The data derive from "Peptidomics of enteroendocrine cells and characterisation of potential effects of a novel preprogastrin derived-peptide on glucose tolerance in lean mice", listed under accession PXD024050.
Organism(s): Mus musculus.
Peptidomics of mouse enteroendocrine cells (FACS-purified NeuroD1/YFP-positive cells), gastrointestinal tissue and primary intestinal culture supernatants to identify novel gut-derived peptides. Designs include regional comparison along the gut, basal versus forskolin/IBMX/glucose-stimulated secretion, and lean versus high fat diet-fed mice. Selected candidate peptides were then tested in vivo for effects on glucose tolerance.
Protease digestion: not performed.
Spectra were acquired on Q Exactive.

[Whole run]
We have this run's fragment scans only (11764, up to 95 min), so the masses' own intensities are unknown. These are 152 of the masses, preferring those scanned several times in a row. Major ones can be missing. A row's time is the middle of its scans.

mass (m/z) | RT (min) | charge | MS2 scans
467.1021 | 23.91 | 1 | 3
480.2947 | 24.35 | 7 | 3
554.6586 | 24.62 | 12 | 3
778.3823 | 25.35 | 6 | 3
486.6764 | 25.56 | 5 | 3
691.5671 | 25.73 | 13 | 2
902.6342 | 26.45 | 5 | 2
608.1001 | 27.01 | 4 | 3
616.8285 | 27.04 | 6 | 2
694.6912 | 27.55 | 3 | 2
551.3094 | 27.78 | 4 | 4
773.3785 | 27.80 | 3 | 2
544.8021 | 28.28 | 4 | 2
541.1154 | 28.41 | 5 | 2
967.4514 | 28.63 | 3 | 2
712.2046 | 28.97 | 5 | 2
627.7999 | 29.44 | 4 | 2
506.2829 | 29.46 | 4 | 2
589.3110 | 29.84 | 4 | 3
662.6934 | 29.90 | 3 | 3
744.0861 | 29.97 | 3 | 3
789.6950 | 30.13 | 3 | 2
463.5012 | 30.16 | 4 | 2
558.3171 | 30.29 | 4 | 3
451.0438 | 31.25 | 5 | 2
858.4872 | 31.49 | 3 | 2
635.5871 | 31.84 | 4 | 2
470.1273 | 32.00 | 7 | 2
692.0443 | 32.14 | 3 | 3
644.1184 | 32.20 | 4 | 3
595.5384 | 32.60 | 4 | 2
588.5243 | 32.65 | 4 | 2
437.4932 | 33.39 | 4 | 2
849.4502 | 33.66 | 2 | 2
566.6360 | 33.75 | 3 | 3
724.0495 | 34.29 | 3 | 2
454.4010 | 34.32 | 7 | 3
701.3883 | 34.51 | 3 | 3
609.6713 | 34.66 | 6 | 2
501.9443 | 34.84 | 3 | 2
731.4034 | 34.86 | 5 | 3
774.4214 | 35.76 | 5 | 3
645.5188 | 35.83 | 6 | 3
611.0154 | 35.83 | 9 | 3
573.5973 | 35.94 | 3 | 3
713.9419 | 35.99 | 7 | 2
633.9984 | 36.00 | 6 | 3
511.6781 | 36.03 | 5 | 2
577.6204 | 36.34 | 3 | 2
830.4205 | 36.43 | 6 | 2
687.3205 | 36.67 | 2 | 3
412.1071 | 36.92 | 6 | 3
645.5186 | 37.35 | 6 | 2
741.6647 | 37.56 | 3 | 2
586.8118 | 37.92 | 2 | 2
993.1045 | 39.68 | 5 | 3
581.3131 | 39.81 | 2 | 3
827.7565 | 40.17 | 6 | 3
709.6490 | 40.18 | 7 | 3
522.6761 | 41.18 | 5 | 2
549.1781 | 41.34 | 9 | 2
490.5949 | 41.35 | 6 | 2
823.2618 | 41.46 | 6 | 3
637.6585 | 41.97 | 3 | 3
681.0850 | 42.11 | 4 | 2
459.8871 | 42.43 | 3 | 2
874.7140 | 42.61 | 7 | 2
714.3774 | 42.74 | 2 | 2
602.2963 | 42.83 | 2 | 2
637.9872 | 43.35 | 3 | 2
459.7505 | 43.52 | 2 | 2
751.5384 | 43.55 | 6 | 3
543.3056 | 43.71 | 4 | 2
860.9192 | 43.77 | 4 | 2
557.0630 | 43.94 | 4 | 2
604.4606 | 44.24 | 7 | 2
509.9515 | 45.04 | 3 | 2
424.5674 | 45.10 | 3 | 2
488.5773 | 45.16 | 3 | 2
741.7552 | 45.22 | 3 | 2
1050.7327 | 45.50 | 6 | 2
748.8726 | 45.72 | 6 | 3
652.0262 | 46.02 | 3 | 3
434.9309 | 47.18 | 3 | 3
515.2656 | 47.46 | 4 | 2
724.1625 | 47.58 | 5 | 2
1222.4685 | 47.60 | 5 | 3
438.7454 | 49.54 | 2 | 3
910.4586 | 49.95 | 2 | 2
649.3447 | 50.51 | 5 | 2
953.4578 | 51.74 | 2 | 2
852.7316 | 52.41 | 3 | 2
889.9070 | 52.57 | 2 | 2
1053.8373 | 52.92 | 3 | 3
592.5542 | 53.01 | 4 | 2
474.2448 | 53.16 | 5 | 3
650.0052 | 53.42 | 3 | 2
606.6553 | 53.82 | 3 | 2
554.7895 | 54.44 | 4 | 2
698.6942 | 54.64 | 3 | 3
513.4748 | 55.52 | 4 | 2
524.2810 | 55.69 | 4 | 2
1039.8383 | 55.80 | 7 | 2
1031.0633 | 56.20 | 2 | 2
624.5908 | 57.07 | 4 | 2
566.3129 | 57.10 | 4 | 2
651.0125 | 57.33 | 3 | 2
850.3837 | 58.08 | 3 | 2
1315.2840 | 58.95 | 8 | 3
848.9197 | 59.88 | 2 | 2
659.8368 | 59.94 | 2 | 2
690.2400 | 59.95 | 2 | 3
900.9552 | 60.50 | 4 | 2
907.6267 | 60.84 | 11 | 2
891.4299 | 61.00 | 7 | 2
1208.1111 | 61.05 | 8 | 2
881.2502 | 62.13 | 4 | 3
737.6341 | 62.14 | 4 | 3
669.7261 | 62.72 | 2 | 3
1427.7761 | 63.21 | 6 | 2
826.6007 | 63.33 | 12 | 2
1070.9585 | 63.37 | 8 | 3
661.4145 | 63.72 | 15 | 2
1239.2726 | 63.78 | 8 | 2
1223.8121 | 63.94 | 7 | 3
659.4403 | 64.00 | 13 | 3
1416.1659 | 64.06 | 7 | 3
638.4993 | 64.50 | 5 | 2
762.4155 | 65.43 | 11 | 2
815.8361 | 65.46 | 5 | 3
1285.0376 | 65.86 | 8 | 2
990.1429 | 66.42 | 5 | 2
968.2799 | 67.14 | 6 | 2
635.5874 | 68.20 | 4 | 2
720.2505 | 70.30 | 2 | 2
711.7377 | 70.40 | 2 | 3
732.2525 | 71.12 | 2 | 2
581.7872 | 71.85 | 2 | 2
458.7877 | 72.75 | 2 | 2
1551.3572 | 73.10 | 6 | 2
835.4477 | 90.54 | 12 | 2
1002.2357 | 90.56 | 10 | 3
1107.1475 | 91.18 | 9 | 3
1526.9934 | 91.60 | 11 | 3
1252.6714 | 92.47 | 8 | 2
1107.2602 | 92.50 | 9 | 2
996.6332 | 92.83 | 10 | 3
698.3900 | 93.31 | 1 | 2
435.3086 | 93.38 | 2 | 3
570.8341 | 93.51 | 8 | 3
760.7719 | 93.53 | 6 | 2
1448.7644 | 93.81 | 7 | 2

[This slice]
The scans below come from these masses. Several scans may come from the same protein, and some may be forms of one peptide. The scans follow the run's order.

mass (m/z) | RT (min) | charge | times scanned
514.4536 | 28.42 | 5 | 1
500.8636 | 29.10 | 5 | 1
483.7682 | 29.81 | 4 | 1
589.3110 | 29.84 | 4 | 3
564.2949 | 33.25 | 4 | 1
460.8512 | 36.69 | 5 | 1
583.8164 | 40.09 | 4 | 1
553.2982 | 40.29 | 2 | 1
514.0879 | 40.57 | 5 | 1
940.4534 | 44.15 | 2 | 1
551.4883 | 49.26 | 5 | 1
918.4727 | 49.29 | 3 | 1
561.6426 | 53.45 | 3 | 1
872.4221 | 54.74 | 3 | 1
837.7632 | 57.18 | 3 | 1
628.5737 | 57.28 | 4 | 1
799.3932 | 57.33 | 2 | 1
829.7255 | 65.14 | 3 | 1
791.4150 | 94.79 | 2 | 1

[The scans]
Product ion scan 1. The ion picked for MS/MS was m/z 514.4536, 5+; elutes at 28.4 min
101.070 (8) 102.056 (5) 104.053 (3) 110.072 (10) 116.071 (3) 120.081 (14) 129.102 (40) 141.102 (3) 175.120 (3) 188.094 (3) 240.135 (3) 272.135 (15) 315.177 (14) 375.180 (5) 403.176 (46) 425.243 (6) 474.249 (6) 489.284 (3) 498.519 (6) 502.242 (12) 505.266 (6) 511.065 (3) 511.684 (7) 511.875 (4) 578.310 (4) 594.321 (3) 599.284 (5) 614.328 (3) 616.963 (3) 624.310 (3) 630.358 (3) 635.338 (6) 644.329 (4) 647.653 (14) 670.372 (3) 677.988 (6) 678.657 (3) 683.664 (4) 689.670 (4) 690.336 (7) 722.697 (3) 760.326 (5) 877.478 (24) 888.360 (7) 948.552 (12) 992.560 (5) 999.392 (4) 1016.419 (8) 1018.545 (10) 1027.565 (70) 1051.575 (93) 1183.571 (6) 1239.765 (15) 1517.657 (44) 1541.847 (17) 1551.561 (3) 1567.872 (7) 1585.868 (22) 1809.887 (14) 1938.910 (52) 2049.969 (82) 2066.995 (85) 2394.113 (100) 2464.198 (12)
Identified fragments: 1051.575 y9 | 1809.887 y15 | 1938.910 y16 +E | 2066.995 y17 +Q | 689.670 y17(3+) | 722.697 y18(3+) +V | 272.135 b2 +RD | 403.176 b3 +M | 502.242 b4 +V | 1517.657 b12 | 2394.113 b19 | 2049.969 y17-NH3 | 375.180 a3 | 474.249 a4 | 101.070 Imm-Q | 102.056 Imm-E | 104.053 Imm-M | 110.072 Imm-H
Best candidate: RDMVQETQREEDHRREGLQVG [0.90]

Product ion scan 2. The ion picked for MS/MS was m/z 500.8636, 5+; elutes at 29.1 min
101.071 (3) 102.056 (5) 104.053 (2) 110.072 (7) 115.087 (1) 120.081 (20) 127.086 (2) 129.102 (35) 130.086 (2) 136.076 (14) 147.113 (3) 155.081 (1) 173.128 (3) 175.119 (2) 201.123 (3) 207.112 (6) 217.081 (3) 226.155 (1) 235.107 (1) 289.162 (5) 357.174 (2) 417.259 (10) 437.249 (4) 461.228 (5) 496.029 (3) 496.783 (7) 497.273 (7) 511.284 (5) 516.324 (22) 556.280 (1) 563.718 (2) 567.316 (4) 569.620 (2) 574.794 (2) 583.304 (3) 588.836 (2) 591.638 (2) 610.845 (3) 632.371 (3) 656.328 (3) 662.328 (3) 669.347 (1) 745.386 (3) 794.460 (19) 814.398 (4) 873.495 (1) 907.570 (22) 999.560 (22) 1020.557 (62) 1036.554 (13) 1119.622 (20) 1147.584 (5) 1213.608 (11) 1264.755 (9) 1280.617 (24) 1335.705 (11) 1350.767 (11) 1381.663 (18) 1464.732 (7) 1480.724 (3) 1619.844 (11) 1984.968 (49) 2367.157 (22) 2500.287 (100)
Identified fragments: 175.119 y1 +R | 289.162 y2 +N | 417.259 y3 +K | 516.324 y4 +V | 745.386 y6 +ND | 873.495 y7 +K | 437.249 y7(2+) | 1036.554 y8 +Y | 583.304 y9(2+) +E | 1280.617 y10 +D | 1381.663 y11 +T | 461.228 y11(3+) | 1480.724 y12 +V | 569.620 y14(3+) +PE | 794.460 b7 | 1020.557 b9 +PE | 1119.622 b10 +V | 610.845 b11(2+) +T | 1335.705 b12 +D | 1464.732 b13 +E | 814.398 b14(2+) +Y | 1984.968 b17 +KND | 662.328 b17(3+) | 1147.584 y9-H2O | 574.794 y9-NH3(2+) | 2500.287 precursor | 173.128 int VT-CO | 201.123 int VT | 217.081 int TD | 102.056 Imm-E | 136.076 Imm-Y
Best candidate: RSPSRPLPEVTDEYKNDVKNR [0.99]

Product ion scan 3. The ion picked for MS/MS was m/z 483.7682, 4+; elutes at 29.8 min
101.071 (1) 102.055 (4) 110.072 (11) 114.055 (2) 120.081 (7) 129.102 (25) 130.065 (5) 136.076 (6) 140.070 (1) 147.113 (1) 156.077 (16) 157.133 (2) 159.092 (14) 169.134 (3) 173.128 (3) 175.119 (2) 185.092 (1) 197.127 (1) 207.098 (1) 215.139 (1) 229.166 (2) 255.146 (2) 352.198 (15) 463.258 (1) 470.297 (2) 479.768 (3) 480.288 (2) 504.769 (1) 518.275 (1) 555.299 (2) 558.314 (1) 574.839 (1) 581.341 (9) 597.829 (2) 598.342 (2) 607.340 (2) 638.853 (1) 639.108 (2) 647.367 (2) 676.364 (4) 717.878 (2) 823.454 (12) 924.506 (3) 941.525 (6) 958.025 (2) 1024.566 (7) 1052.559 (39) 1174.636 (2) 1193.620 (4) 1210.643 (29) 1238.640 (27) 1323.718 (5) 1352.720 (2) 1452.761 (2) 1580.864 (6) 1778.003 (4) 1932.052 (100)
Identified fragments: 156.077 y1 +H | 255.146 y2 +V | 352.198 y3 +P | 581.341 y5 +TK | 823.454 b7 | 924.506 b8 +T | 1052.559 b9 +Q | 1238.640 b10 +W | 676.364 b11(2+) +I | 1452.761 b12 +T | 1580.864 b13 +K | 518.275 b9-NH3(2+) | 717.878 b12-H2O(2+) | 157.133 a2 | 1024.566 a9 | 1210.643 a10 | 1932.052 precursor | 169.134 int PV-CO | 197.127 int PV | 215.139 int IT | 101.071 Imm-Q | 110.072 Imm-H | 159.092 Imm-W
Best candidate: AIRRNPDTQWITKPVH [0.99]

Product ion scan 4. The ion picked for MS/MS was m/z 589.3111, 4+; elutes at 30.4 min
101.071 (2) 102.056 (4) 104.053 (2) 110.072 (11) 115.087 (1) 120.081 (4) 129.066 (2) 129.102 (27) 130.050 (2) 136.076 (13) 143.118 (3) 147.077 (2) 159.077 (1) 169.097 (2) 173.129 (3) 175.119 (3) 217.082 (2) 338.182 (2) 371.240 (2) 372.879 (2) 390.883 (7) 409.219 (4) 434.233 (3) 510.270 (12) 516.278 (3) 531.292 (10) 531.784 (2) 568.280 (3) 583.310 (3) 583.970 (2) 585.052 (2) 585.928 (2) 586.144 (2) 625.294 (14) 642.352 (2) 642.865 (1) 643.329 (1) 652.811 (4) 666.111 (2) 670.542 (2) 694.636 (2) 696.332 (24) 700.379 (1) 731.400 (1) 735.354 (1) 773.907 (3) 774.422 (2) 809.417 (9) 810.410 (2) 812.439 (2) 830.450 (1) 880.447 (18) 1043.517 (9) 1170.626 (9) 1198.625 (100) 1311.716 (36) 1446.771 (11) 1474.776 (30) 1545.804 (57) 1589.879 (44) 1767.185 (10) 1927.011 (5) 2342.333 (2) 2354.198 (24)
Identified fragments: 175.119 y1 +R | 338.182 y2 +Y | 409.219 y3 +A | 510.270 y4 +T | 625.294 y5 +D | 696.332 y6 +A | 809.417 y7 +I | 880.447 y8 +A | 1043.517 y9 +Y | 434.233 b7(2+) | 531.292 b9(2+) +PP | 1198.625 b10 +H | 1311.716 b11 +I | 1474.776 b12 +Y | 1545.804 b13 +A | 169.097 b2-NH3 | 1170.626 a10 | 1446.771 a12 | 585.052 precursor-NH3(4+) | 217.082 int DT | 102.056 Imm-E | 104.053 Imm-M | 110.072 Imm-H | 136.076 Imm-Y
Best candidate: GKKRHEMPPHIYAIADTAYR [0.99]

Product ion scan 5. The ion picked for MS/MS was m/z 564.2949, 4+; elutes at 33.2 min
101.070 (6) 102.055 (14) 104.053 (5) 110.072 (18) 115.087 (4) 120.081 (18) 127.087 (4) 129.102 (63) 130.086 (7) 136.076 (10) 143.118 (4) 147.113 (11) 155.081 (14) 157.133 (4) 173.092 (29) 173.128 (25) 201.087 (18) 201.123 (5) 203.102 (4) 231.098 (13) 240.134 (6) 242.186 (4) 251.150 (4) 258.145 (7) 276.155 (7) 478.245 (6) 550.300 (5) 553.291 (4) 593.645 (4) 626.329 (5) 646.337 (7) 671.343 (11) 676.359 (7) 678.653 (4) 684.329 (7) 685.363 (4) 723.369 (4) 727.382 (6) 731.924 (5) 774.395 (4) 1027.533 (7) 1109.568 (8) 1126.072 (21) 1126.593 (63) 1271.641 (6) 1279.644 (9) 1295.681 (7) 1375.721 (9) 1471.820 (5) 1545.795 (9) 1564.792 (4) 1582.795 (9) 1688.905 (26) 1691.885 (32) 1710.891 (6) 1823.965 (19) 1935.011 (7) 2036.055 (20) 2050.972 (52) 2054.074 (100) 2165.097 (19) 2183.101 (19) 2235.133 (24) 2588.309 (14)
Identified fragments: 147.113 y1 +K | 276.155 y2 +E | 203.102 y3(2+) +E | 478.245 y8(2+) | 727.382 y12(2+) | 1582.795 y13 +E | 1710.891 y14 +K | 1823.965 y15 +L | 2054.074 y17 +TE | 1027.533 y17(2+) | 685.363 y17(3+) | 2183.101 y18 +E | 201.087 b2 +AE | 593.645 b15(3+) | 129.102 y1-H2O | 130.086 y1-NH3 | 258.145 y2-H2O | 1564.792 y13-H2O | 1935.011 y16-H2O | 2036.055 y17-H2O | 2165.097 y18-H2O | 173.092 a2 | 101.070 Imm-Q | 102.055 Imm-E | 110.072 Imm-H
Best candidate: AETELKELEQKHTQLAEEK [0.99]

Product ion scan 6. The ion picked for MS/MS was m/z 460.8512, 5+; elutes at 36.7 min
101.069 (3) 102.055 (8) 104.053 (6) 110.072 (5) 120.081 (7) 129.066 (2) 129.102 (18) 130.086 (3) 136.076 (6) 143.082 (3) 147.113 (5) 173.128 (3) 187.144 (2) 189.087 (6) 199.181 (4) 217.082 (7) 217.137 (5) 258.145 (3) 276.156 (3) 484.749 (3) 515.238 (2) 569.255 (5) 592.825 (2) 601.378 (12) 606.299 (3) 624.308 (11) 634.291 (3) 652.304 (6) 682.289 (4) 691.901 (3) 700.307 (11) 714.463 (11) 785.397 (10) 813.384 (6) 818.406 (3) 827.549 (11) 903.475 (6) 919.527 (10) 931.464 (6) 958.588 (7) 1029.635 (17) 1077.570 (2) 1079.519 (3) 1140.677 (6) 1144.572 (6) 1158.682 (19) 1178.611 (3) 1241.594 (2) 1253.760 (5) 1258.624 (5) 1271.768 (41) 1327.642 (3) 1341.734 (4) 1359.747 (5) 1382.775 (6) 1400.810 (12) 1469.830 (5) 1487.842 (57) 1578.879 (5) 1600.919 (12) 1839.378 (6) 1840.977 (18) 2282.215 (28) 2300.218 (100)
Identified fragments: 147.113 y1 +K | 276.156 y2 +E | 1029.635 y8 | 1158.682 y9 +E | 1271.768 y10 +L | 1400.810 y11 +E | 1487.842 y12 +S | 1600.919 y13 +I | 700.307 b6 | 813.384 b7 +I | 515.238 b9(2+) +SE | 1077.570 b18(2+) | 129.102 y1-H2O | 130.086 y1-NH3 | 258.145 y2-H2O | 1140.677 y9-H2O | 1253.760 y10-H2O | 691.901 y11-H2O(2+) | 1469.830 y12-H2O | 785.397 a7 | 2300.218 precursor | 102.055 Imm-E | 104.053 Imm-M | 110.072 Imm-H
Best candidate: SKHESMISELEVRLKKEEK [0.90]

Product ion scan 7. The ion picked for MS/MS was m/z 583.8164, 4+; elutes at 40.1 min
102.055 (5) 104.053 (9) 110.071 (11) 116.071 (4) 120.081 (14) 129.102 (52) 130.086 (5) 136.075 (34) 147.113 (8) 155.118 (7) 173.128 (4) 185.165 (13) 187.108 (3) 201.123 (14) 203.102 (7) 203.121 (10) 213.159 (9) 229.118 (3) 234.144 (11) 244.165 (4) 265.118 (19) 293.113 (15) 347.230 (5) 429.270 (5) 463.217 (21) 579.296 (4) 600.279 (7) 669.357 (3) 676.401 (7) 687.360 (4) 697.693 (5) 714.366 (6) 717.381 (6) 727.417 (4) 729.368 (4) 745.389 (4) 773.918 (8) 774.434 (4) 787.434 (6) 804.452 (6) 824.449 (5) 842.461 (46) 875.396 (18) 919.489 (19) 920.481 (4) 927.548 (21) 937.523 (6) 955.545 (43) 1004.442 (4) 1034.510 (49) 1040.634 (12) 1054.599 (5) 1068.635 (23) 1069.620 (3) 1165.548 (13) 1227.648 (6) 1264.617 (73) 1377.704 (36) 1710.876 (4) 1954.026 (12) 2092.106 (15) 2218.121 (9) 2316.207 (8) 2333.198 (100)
Identified fragments: 147.113 y1 +K | 234.144 y2 +S | 347.230 y3 +L | 676.401 y6 +NSK | 804.452 y7 +Q | 919.489 y8 +D | 1034.510 y9 +D | 1165.548 y10 +M | 1264.617 y11 +V | 1377.704 y12 +L | 697.693 y18(3+) | 842.461 b7 | 955.545 b8 +I | 1068.635 b9 +L | 129.102 y1-H2O | 130.086 y1-NH3 | 787.434 y7-NH3 | 824.449 b7-H2O | 937.523 b8-H2O | 927.548 a8 | 1040.634 a9 | 173.128 int LS-CO | 185.165 int LV-CO | 201.123 int LS | 213.159 int LV | 229.118 int DI | 102.055 Imm-E | 104.053 Imm-M
Best candidate: IKKLEDDILVMDDQNSKLSK [0.99]

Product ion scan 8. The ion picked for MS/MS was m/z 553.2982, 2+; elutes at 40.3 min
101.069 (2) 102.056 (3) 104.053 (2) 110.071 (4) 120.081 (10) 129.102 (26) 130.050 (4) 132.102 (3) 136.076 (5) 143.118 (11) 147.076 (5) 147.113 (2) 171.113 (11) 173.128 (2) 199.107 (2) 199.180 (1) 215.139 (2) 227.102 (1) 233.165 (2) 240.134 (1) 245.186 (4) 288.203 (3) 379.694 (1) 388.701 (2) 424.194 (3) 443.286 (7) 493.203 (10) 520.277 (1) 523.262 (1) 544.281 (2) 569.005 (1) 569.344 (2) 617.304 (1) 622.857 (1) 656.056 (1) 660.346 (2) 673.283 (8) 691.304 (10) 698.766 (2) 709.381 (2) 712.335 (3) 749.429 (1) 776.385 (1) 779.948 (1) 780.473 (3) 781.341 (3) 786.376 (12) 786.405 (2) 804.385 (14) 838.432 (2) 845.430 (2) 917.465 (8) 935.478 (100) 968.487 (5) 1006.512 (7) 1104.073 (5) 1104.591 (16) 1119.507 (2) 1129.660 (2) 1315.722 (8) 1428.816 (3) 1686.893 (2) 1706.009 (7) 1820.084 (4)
Identified fragments: 132.102 y1 +L | 245.186 y2 +L | 443.286 y4 +PT | 709.381 y6 +EH | 838.432 y7 +E | 935.478 y8 +P | 1006.512 y9 +A | 171.113 b2 +VA | 917.465 y8-H2O | 143.118 a2 | 199.107 int PT | 215.139 int TL | 227.102 int PE | 493.203 int PEEH | 691.304 int PEEHPT | 102.056 Imm-E | 110.071 Imm-H
Best candidate: VAPEEHPTLL [0.99]

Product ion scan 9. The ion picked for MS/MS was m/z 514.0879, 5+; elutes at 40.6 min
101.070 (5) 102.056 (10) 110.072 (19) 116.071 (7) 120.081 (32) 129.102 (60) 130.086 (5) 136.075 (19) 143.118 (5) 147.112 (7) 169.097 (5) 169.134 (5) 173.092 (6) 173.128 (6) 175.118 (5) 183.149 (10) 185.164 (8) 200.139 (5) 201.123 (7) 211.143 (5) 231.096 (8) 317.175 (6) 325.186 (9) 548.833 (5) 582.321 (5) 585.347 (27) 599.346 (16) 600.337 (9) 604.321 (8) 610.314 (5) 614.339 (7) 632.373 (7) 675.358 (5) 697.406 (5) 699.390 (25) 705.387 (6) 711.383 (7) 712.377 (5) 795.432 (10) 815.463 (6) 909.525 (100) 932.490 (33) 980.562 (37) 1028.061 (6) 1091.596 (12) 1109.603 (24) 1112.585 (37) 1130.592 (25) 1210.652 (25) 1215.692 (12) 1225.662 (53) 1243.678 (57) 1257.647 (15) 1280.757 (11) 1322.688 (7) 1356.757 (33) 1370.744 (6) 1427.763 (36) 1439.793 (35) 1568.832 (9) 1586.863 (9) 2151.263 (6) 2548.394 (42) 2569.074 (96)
Identified fragments: 175.118 y1 +R | 585.347 y5 | 699.390 y6 +N | 909.525 y8 +PL | 980.562 y9 +A | 1109.603 y10 +E | 1210.652 y11 +T | 795.432 b7 | 932.490 b8 +H | 1130.592 b10 +PT | 1243.678 b11 +L | 1356.757 b12 +L | 1586.863 b14 +TE | 1091.596 y10-H2O | 325.186 b6-NH3(2+) | 1112.585 b10-H2O | 1225.662 b11-H2O | 1439.793 b13-H2O | 1568.832 b14-H2O | 169.097 int AP | 183.149 int PL-CO | 200.139 int KA | 211.143 int PL | 231.096 int TE | 102.056 Imm-E | 110.072 Imm-H
Best candidate: LRVAPEEHPTLLTEAPLNPKANR [0.99]

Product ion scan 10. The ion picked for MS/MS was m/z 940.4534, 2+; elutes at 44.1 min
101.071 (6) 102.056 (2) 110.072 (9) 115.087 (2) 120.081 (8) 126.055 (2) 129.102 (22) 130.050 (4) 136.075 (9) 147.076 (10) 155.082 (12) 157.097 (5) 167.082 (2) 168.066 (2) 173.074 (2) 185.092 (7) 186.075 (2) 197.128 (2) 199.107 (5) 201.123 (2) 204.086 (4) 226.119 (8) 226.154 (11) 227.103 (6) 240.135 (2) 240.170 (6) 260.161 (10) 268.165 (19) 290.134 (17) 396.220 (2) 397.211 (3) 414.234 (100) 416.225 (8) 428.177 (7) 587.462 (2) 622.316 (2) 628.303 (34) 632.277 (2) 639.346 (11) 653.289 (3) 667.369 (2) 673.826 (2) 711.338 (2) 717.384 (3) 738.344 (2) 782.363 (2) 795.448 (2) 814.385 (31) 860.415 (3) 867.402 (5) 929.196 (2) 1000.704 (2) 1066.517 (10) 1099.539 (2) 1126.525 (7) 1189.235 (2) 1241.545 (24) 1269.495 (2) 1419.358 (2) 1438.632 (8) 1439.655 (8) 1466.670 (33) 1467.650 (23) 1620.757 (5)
Identified fragments: 147.076 y1 +Q | 260.161 y2 +L | 414.234 y4 +PG | 639.346 y6 +PQ | 1066.517 y10 | 416.225 b4 | 628.303 b6 +PD | 814.385 b7 +W | 1126.525 b10 +PSQ | 1241.545 b11 +D | 1466.670 b13 +PQ | 782.363 b14(2+) +P | 1620.757 b15 +G | 130.050 y1-NH3 | 397.211 y4-NH3 | 622.316 y6-NH3 | 155.082 int PG | 157.097 int PS-CO | 167.082 int PS-H2O | 185.092 int PS | 199.107 int TP | 226.119 int PQ | 268.165 int PGL | 428.177 int PSQD | 653.289 int PSQDPQ | 101.071 Imm-Q
Best candidate: RASTPDWPSQDPQPGLQ [0.99]

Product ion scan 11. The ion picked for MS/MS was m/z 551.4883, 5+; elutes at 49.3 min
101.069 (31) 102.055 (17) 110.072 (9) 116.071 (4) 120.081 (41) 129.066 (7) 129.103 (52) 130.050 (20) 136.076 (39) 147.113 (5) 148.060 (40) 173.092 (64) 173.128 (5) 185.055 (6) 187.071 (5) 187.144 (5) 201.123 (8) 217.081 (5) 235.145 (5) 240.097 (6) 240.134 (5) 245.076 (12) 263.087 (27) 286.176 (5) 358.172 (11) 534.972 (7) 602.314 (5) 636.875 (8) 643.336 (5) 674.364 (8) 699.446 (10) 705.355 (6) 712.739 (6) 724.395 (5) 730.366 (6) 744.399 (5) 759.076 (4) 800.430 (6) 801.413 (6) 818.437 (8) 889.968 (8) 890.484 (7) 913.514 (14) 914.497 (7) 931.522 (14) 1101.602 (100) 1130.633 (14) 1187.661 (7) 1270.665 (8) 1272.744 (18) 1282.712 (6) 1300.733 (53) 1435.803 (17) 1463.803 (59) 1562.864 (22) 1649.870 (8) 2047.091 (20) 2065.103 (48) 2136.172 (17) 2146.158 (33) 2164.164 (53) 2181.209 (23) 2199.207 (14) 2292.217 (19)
Identified fragments: 148.060 y1 +E | 263.087 y2 +D | 358.172 b3 +NKD | 1130.633 b9 | 1187.661 b10 +G | 1300.733 b11 +I | 1463.803 b12 +Y | 1562.864 b13 +V | 1649.870 b14 +S | 889.968 b15(2+) +E | 2065.103 b18 +KGT | 2164.164 b19 +V | 2292.217 b20 +Q | 130.050 y1-H2O | 245.076 y2-H2O | 1282.712 b11-H2O | 2047.091 b18-H2O | 2146.158 b19-H2O | 1272.744 a11 | 1435.803 a12 | 2136.172 a19 | 173.128 int TV-CO | 187.071 int AD | 201.123 int TV | 217.081 int SE | 101.069 Imm-Q | 102.055 Imm-E | 120.081 Imm-F | 136.076 Imm-Y
Best candidate: NKDIRKFLDGIYVSEKGTVQQADE [0.98]

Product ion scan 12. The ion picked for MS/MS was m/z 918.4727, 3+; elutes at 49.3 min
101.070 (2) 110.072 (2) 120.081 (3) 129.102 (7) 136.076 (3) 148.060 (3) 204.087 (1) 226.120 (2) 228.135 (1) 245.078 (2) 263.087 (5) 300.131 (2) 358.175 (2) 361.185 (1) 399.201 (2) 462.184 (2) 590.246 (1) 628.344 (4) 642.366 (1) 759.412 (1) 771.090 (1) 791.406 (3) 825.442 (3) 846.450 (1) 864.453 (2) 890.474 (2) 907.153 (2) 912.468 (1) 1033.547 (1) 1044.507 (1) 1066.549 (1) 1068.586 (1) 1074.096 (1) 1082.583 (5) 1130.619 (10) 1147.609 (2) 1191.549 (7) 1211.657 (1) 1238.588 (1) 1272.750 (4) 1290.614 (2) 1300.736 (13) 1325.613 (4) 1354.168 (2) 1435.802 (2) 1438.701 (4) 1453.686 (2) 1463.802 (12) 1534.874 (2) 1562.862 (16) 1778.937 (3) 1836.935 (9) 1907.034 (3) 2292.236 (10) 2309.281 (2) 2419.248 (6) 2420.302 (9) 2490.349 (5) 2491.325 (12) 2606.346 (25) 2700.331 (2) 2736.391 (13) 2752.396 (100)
The same neutral mass as scan 11, in a different charge state and at about the same time. Recurring here: that scan's b3, b9, b11, b12, b13, b20, y1 and y2.
Identified fragments: 148.060 y1 +E | 263.087 y2 +D | 462.184 y4 +QA | 590.246 y5 +Q | 1191.549 y11 | 1290.614 y12 +V | 1453.686 y13 +Y | 358.175 b3 +NKD | 1130.619 b9 | 1300.736 b11 +GI | 1463.802 b12 +Y | 1562.862 b13 +V | 825.442 b14(2+) +S | 1778.937 b15 +E | 1907.034 b16 +K | 1082.583 b19(2+) +GTV | 2292.236 b20 +Q | 2420.302 b21 +Q | 2491.325 b22 +A | 2606.346 b23 +D | 245.078 y2-H2O | 226.120 b2-NH3 | 642.366 b11-NH3(2+) | 1435.802 a12 | 1534.874 a13 | 912.468 precursor-H2O(3+) | 228.135 int VQ | 101.070 Imm-Q | 120.081 Imm-F | 136.076 Imm-Y
Best candidate: NKDIRKFLDGIYVSEKGTVQQADE [0.98]

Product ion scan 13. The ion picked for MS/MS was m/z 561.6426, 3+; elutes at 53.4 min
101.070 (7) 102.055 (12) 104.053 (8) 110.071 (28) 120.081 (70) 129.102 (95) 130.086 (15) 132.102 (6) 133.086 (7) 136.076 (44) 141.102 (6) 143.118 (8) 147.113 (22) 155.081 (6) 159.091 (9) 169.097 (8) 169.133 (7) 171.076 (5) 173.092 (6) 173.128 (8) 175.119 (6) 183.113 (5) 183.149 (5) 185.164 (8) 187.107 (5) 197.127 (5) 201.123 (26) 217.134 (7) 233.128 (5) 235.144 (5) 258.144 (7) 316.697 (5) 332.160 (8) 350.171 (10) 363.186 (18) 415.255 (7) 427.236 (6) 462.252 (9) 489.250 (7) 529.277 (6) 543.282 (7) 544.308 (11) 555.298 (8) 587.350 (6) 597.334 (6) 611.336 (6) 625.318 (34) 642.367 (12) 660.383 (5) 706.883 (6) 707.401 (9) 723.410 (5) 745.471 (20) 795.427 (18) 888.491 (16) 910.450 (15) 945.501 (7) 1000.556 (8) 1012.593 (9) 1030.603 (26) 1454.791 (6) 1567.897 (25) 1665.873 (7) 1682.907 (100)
Identified fragments: 147.113 y1 +K | 363.186 y3 +SE | 462.252 y4 +V | 625.318 y5 +Y | 795.427 y7 +GI | 910.450 y8 +D | 1454.791 y12 | 1567.897 y13 +I | 660.383 b5 | 888.491 b7 +LD | 945.501 b8 +G | 611.336 b10(2+) +IY | 129.102 y1-H2O | 130.086 y1-NH3 | 258.144 y2-H2O | 173.092 y3-H2O(2+) | 642.367 b5-H2O | 201.123 a2 | 1682.907 precursor | 332.160 int YVS-H2O | 350.171 int YVS | 102.055 Imm-E | 120.081 Imm-F | 136.076 Imm-Y
Best candidate: DIRKFLDGIYVSEK [0.99]

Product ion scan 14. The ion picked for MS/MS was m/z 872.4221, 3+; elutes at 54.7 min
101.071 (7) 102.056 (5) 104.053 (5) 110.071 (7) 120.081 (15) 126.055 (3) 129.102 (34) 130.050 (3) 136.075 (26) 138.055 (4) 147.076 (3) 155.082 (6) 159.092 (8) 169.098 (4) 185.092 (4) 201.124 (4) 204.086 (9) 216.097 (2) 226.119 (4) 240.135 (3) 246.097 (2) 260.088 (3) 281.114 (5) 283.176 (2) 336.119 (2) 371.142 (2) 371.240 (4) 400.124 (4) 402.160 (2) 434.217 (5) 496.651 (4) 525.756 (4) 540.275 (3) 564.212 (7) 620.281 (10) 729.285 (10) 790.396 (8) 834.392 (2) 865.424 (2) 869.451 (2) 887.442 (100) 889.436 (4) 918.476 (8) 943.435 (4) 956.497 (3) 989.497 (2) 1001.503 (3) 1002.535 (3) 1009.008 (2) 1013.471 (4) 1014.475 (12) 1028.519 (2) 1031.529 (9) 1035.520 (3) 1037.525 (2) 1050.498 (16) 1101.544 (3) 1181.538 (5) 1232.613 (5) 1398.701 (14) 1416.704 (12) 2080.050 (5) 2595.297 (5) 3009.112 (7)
Identified fragments: 147.076 y1 +Q | 434.217 y3 +RM | 620.281 y5 +AD | 790.396 y7 +GI | 887.442 y8 +P | 1050.498 y9 +Y | 525.756 y9(2+) | 1181.538 y10 +M | 918.476 b8 | 1232.613 b12 | 130.050 y1-NH3 | 226.119 b2-H2O | 1101.544 b10-NH3 | 1416.704 b14-H2O | 989.497 b19-H2O(2+) | 155.082 int PG | 201.124 int LS | 216.097 int GGT | 101.071 Imm-Q | 104.053 Imm-M | 136.075 Imm-Y
Best candidate: KDLYANNVLSGGTTMYPGIADRMQ [0.90]

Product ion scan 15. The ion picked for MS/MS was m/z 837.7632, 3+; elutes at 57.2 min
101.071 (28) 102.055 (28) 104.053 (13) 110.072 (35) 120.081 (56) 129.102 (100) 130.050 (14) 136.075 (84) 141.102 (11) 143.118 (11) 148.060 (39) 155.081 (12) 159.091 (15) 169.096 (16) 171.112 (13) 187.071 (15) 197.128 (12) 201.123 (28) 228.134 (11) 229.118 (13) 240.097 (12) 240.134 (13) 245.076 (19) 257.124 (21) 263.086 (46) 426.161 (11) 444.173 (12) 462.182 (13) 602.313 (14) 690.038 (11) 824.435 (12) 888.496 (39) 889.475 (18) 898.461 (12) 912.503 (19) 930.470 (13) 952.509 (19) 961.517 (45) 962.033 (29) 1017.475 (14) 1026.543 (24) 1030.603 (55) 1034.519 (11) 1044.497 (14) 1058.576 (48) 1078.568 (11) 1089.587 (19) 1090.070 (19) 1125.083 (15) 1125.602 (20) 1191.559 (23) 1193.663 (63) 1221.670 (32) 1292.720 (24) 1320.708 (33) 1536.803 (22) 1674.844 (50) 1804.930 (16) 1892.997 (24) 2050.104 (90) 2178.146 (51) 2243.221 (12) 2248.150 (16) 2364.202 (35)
Against scan 12, this peptide measures about 242.13 Da lighter. The peaks in common include scan 12's y1, y2, y4 and y11. Shifted by that mass, divided by the ion's charge: that scan's b9 to 888.496 (b7 here), b12 to 1221.670 (b10 here), b13 to 1320.708 (b11 here), b15 to 1536.803 (b13 here), b19(2+) to 961.517 (b17(2+) here).
Identified fragments: 148.060 y1 +E | 263.086 y2 +D | 462.182 y4 +QA | 1191.559 y11 | 229.118 b2 +DI | 888.496 b7 | 1221.670 b10 +GIY | 1320.708 b11 +V | 1536.803 b13 +SE | 961.517 b17(2+) | 2050.104 b18 +Q | 2178.146 b19 +Q | 1089.587 b19(2+) | 1125.083 b20(2+) +A | 2364.202 b21 +D | 130.050 y1-H2O | 245.076 y2-H2O | 444.173 y4-H2O | 824.435 b14-NH3(2+) | 1804.930 b16-H2O | 952.509 b17-H2O(2+) | 201.123 a2 | 1193.663 a10 | 143.118 int GI-CO | 171.112 int GI | 187.071 int AD | 228.134 int VQ | 257.124 int QQ | 101.071 Imm-Q | 102.055 Imm-E | 120.081 Imm-F | 136.075 Imm-Y
Best candidate: DIRKFLDGIYVSEKGTVQQADE [0.90]

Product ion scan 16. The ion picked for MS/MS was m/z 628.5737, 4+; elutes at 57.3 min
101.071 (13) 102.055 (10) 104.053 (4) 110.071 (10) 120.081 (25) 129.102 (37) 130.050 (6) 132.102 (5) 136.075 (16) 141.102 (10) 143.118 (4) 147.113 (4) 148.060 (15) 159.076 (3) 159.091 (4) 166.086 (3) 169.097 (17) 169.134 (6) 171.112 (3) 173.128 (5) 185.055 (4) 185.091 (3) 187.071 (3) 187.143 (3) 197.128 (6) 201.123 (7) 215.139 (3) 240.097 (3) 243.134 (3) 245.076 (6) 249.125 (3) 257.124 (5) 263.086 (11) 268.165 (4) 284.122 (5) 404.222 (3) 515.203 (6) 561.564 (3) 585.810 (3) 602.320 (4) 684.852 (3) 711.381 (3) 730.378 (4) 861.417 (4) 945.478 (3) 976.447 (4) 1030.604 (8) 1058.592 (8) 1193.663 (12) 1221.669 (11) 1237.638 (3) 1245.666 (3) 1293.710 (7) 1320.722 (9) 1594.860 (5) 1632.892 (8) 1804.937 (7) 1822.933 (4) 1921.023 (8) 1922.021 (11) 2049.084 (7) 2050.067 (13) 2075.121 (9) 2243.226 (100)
The same neutral mass as scan 15, at another charge and at about the same time. The peaks in common include scan 15's b10, b11, b18, y1 and y2.
Identified fragments: 148.060 y1 +E | 263.086 y2 +D | 1058.592 b9 | 1221.669 b10 +Y | 1320.722 b11 +V | 1822.933 b16 | 1922.021 b17 +V | 2050.067 b18 +Q | 130.050 y1-H2O | 245.076 y2-H2O | 602.320 b10-H2O(2+) | 1804.937 b16-H2O | 201.123 a2 | 1030.604 a9 | 1193.663 a10 | 101.071 Imm-Q | 102.055 Imm-E | 120.081 Imm-F | 136.075 Imm-Y
Best candidate: DIRKFLDGIYVSEKGTVQQADE [0.90]

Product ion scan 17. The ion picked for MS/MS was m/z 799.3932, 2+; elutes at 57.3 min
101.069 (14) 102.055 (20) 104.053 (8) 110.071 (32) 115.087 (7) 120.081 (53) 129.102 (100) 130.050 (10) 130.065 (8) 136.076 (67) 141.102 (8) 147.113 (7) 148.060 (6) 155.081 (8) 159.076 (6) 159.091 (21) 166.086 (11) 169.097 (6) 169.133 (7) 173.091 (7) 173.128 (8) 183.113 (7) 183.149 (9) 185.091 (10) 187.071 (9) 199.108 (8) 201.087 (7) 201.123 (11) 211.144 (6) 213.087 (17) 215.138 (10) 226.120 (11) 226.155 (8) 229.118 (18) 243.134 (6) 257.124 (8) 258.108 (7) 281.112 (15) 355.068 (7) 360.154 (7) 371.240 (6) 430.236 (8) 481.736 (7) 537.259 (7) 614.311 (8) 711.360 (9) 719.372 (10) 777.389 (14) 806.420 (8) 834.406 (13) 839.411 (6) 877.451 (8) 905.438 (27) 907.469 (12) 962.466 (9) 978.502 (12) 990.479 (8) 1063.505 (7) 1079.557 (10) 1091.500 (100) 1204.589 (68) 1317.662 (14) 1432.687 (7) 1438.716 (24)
Identified fragments: 166.086 y1 +F | 281.112 y2 +D | 430.236 b4 | 614.311 b6 +PS | 777.389 b7 +Y | 834.406 b8 +G | 905.438 b9 +A | 962.466 b10 +G | 481.736 b10(2+) | 1091.500 b11 +E | 1204.589 b12 +L | 1317.662 b13 +L | 1432.687 b14 +D | 185.091 b2-H2O | 537.259 b11-H2O(2+) | 877.451 a9 | 1063.505 a11 | 141.102 int AP-CO | 159.076 int GE-CO | 169.097 int AP | 187.071 int GE | 201.123 int LD-CO | 215.138 int EL-CO | 229.118 int LD | 243.134 int EL | 258.108 int AGE | 102.055 Imm-E | 120.081 Imm-F | 136.076 Imm-Y
Best candidate: TTRAPSYGAGELLDF [0.99]

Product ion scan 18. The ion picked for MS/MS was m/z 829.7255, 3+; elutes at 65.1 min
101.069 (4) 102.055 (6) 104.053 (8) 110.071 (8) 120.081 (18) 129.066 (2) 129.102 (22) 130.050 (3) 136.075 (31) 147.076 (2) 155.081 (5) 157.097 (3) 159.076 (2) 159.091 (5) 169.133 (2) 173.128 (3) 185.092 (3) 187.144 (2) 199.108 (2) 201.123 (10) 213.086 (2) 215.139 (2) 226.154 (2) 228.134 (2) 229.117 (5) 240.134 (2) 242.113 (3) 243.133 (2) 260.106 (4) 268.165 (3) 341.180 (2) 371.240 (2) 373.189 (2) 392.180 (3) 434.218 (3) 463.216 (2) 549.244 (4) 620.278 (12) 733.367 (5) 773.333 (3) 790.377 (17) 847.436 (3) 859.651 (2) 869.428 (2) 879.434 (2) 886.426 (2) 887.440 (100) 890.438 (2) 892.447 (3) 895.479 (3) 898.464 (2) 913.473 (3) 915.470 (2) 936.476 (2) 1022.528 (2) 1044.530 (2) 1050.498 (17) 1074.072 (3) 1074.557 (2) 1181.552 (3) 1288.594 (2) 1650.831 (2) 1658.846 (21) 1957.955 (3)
Relative to scan 14, the neutral mass is about 128.09 Da lighter. The peaks in common include that scan's y1, y3, y5, y8, y9 and y10. Moved by the same mass: that scan's b8 to 790.377 (b7 here).
Identified fragments: 147.076 y1 +Q | 434.218 y3 +RM | 549.244 y4 +D | 620.278 y5 +A | 733.367 y6 +I | 887.440 y8 +PG | 1050.498 y9 +Y | 1181.552 y10 +M | 229.117 b2 +DL | 392.180 b3 +Y | 463.216 b4 +A | 790.377 b7 +NNV | 129.066 y1-H2O | 130.050 y1-NH3 | 260.106 y2-H2O | 869.428 y8-H2O | 890.438 y17-NH3(2+) | 773.333 b7-NH3 | 886.426 b8-NH3 | 1288.594 b13-H2O | 201.123 a2 | 155.081 int PG | 159.076 int GT | 268.165 int PGI | 101.069 Imm-Q | 104.053 Imm-M | 136.075 Imm-Y
Best candidate: DLYANNVLSGGTTMYPGIADRMQ [0.99]

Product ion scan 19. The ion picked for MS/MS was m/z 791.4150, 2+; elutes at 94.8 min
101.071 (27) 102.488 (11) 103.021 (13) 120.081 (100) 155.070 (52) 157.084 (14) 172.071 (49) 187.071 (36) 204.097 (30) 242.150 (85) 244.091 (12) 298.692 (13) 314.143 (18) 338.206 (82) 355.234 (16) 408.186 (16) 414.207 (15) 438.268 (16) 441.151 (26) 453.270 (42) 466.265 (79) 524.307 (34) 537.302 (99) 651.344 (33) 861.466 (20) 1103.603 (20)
Identified fragments: 204.097 y2 +NA | 408.186 y4 +FG | 338.206 b3 +(pyro)-QLL | 466.265 b4 +Q | 537.302 b5 +A | 651.344 b6 +N | 1103.603 b10 | 187.071 y2-NH3 | 244.091 y3-NH3 | 438.268 a4 | 172.071 int GN | 242.150 int LQ | 314.143 int QAN | 355.234 int LLQ | 453.270 int PILE | 524.307 int PILEA | 101.071 Imm-Q | 120.081 Imm-F
Best candidate: (pyro)-QLLQANPILEAFGNA [0.99]

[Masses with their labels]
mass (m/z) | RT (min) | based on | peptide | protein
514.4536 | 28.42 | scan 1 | RDMVQETQREEDHRREGLQVG | Misp
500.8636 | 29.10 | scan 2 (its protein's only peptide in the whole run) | RSPSRPLPEVTDEYKNDVKNR | Ssb (rests on one peptide)
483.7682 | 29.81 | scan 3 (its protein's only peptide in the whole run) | AIRRNPDTQWITKPVH | Rpl15 (rests on one peptide)
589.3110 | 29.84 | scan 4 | GKKRHEMPPHIYAIADTAYR | Myh11
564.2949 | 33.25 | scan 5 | AETELKELEQKHTQLAEEK | Myh11
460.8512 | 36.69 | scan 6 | SKHESMISELEVRLKKEEK | Myh11
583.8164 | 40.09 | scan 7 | IKKLEDDILVMDDQNSKLSK | Myh11
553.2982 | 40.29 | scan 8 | VAPEEHPTLL | Actc1 (or a close relative)
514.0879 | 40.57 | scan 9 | LRVAPEEHPTLLTEAPLNPKANR | Actc1 (or a close relative)
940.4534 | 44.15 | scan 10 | RASTPDWPSQDPQPGLQ | Misp
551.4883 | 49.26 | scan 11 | NKDIRKFLDGIYVSEKGTVQQADE | Rpl9
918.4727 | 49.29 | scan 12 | NKDIRKFLDGIYVSEKGTVQQADE | Rpl9
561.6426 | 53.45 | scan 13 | DIRKFLDGIYVSEK | Rpl9
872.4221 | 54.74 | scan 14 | KDLYANNVLSGGTTMYPGIADRMQ | Actc1 (or a close relative)
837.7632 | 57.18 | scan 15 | DIRKFLDGIYVSEKGTVQQADE | Rpl9
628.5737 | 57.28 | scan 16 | DIRKFLDGIYVSEKGTVQQADE | Rpl9
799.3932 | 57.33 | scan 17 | TTRAPSYGAGELLDF | Des
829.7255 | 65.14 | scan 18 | DLYANNVLSGGTTMYPGIADRMQ | Actc1 (or a close relative)
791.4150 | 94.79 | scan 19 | (pyro)-QLLQANPILEAFGNA | Myh11 (or a close relative)

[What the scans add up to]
- Scans 1 and 10: 2 peptides of Mitotic interactor and substrate of PLK1 (Misp, Q9D279). These scans cover residues 323-360 of its 648 residues.
- Scans 4, 5, 6, 7 and 19: 5 peptides of Myosin-11 (Myh11, O08638). These scans cover residues 144-163, 217-231, 871-889, 980-999 and 1030-1048 of its 1972 residues. 1 of the peptides could also come from a close relative.
- Scans 8, 9, 14 and 18: 4 peptides of Actin, alpha cardiac muscle 1 (Actc1, P68033). These scans cover residues 96-118 and 293-316 of its 377 residues. Each could also come from a close relative.
- Scans 11, 12, 13, 15 and 16: 3 peptides of Large ribosomal subunit protein uL6 (Rpl9, P51410). These scans cover residues 169-192 of its 192 residues.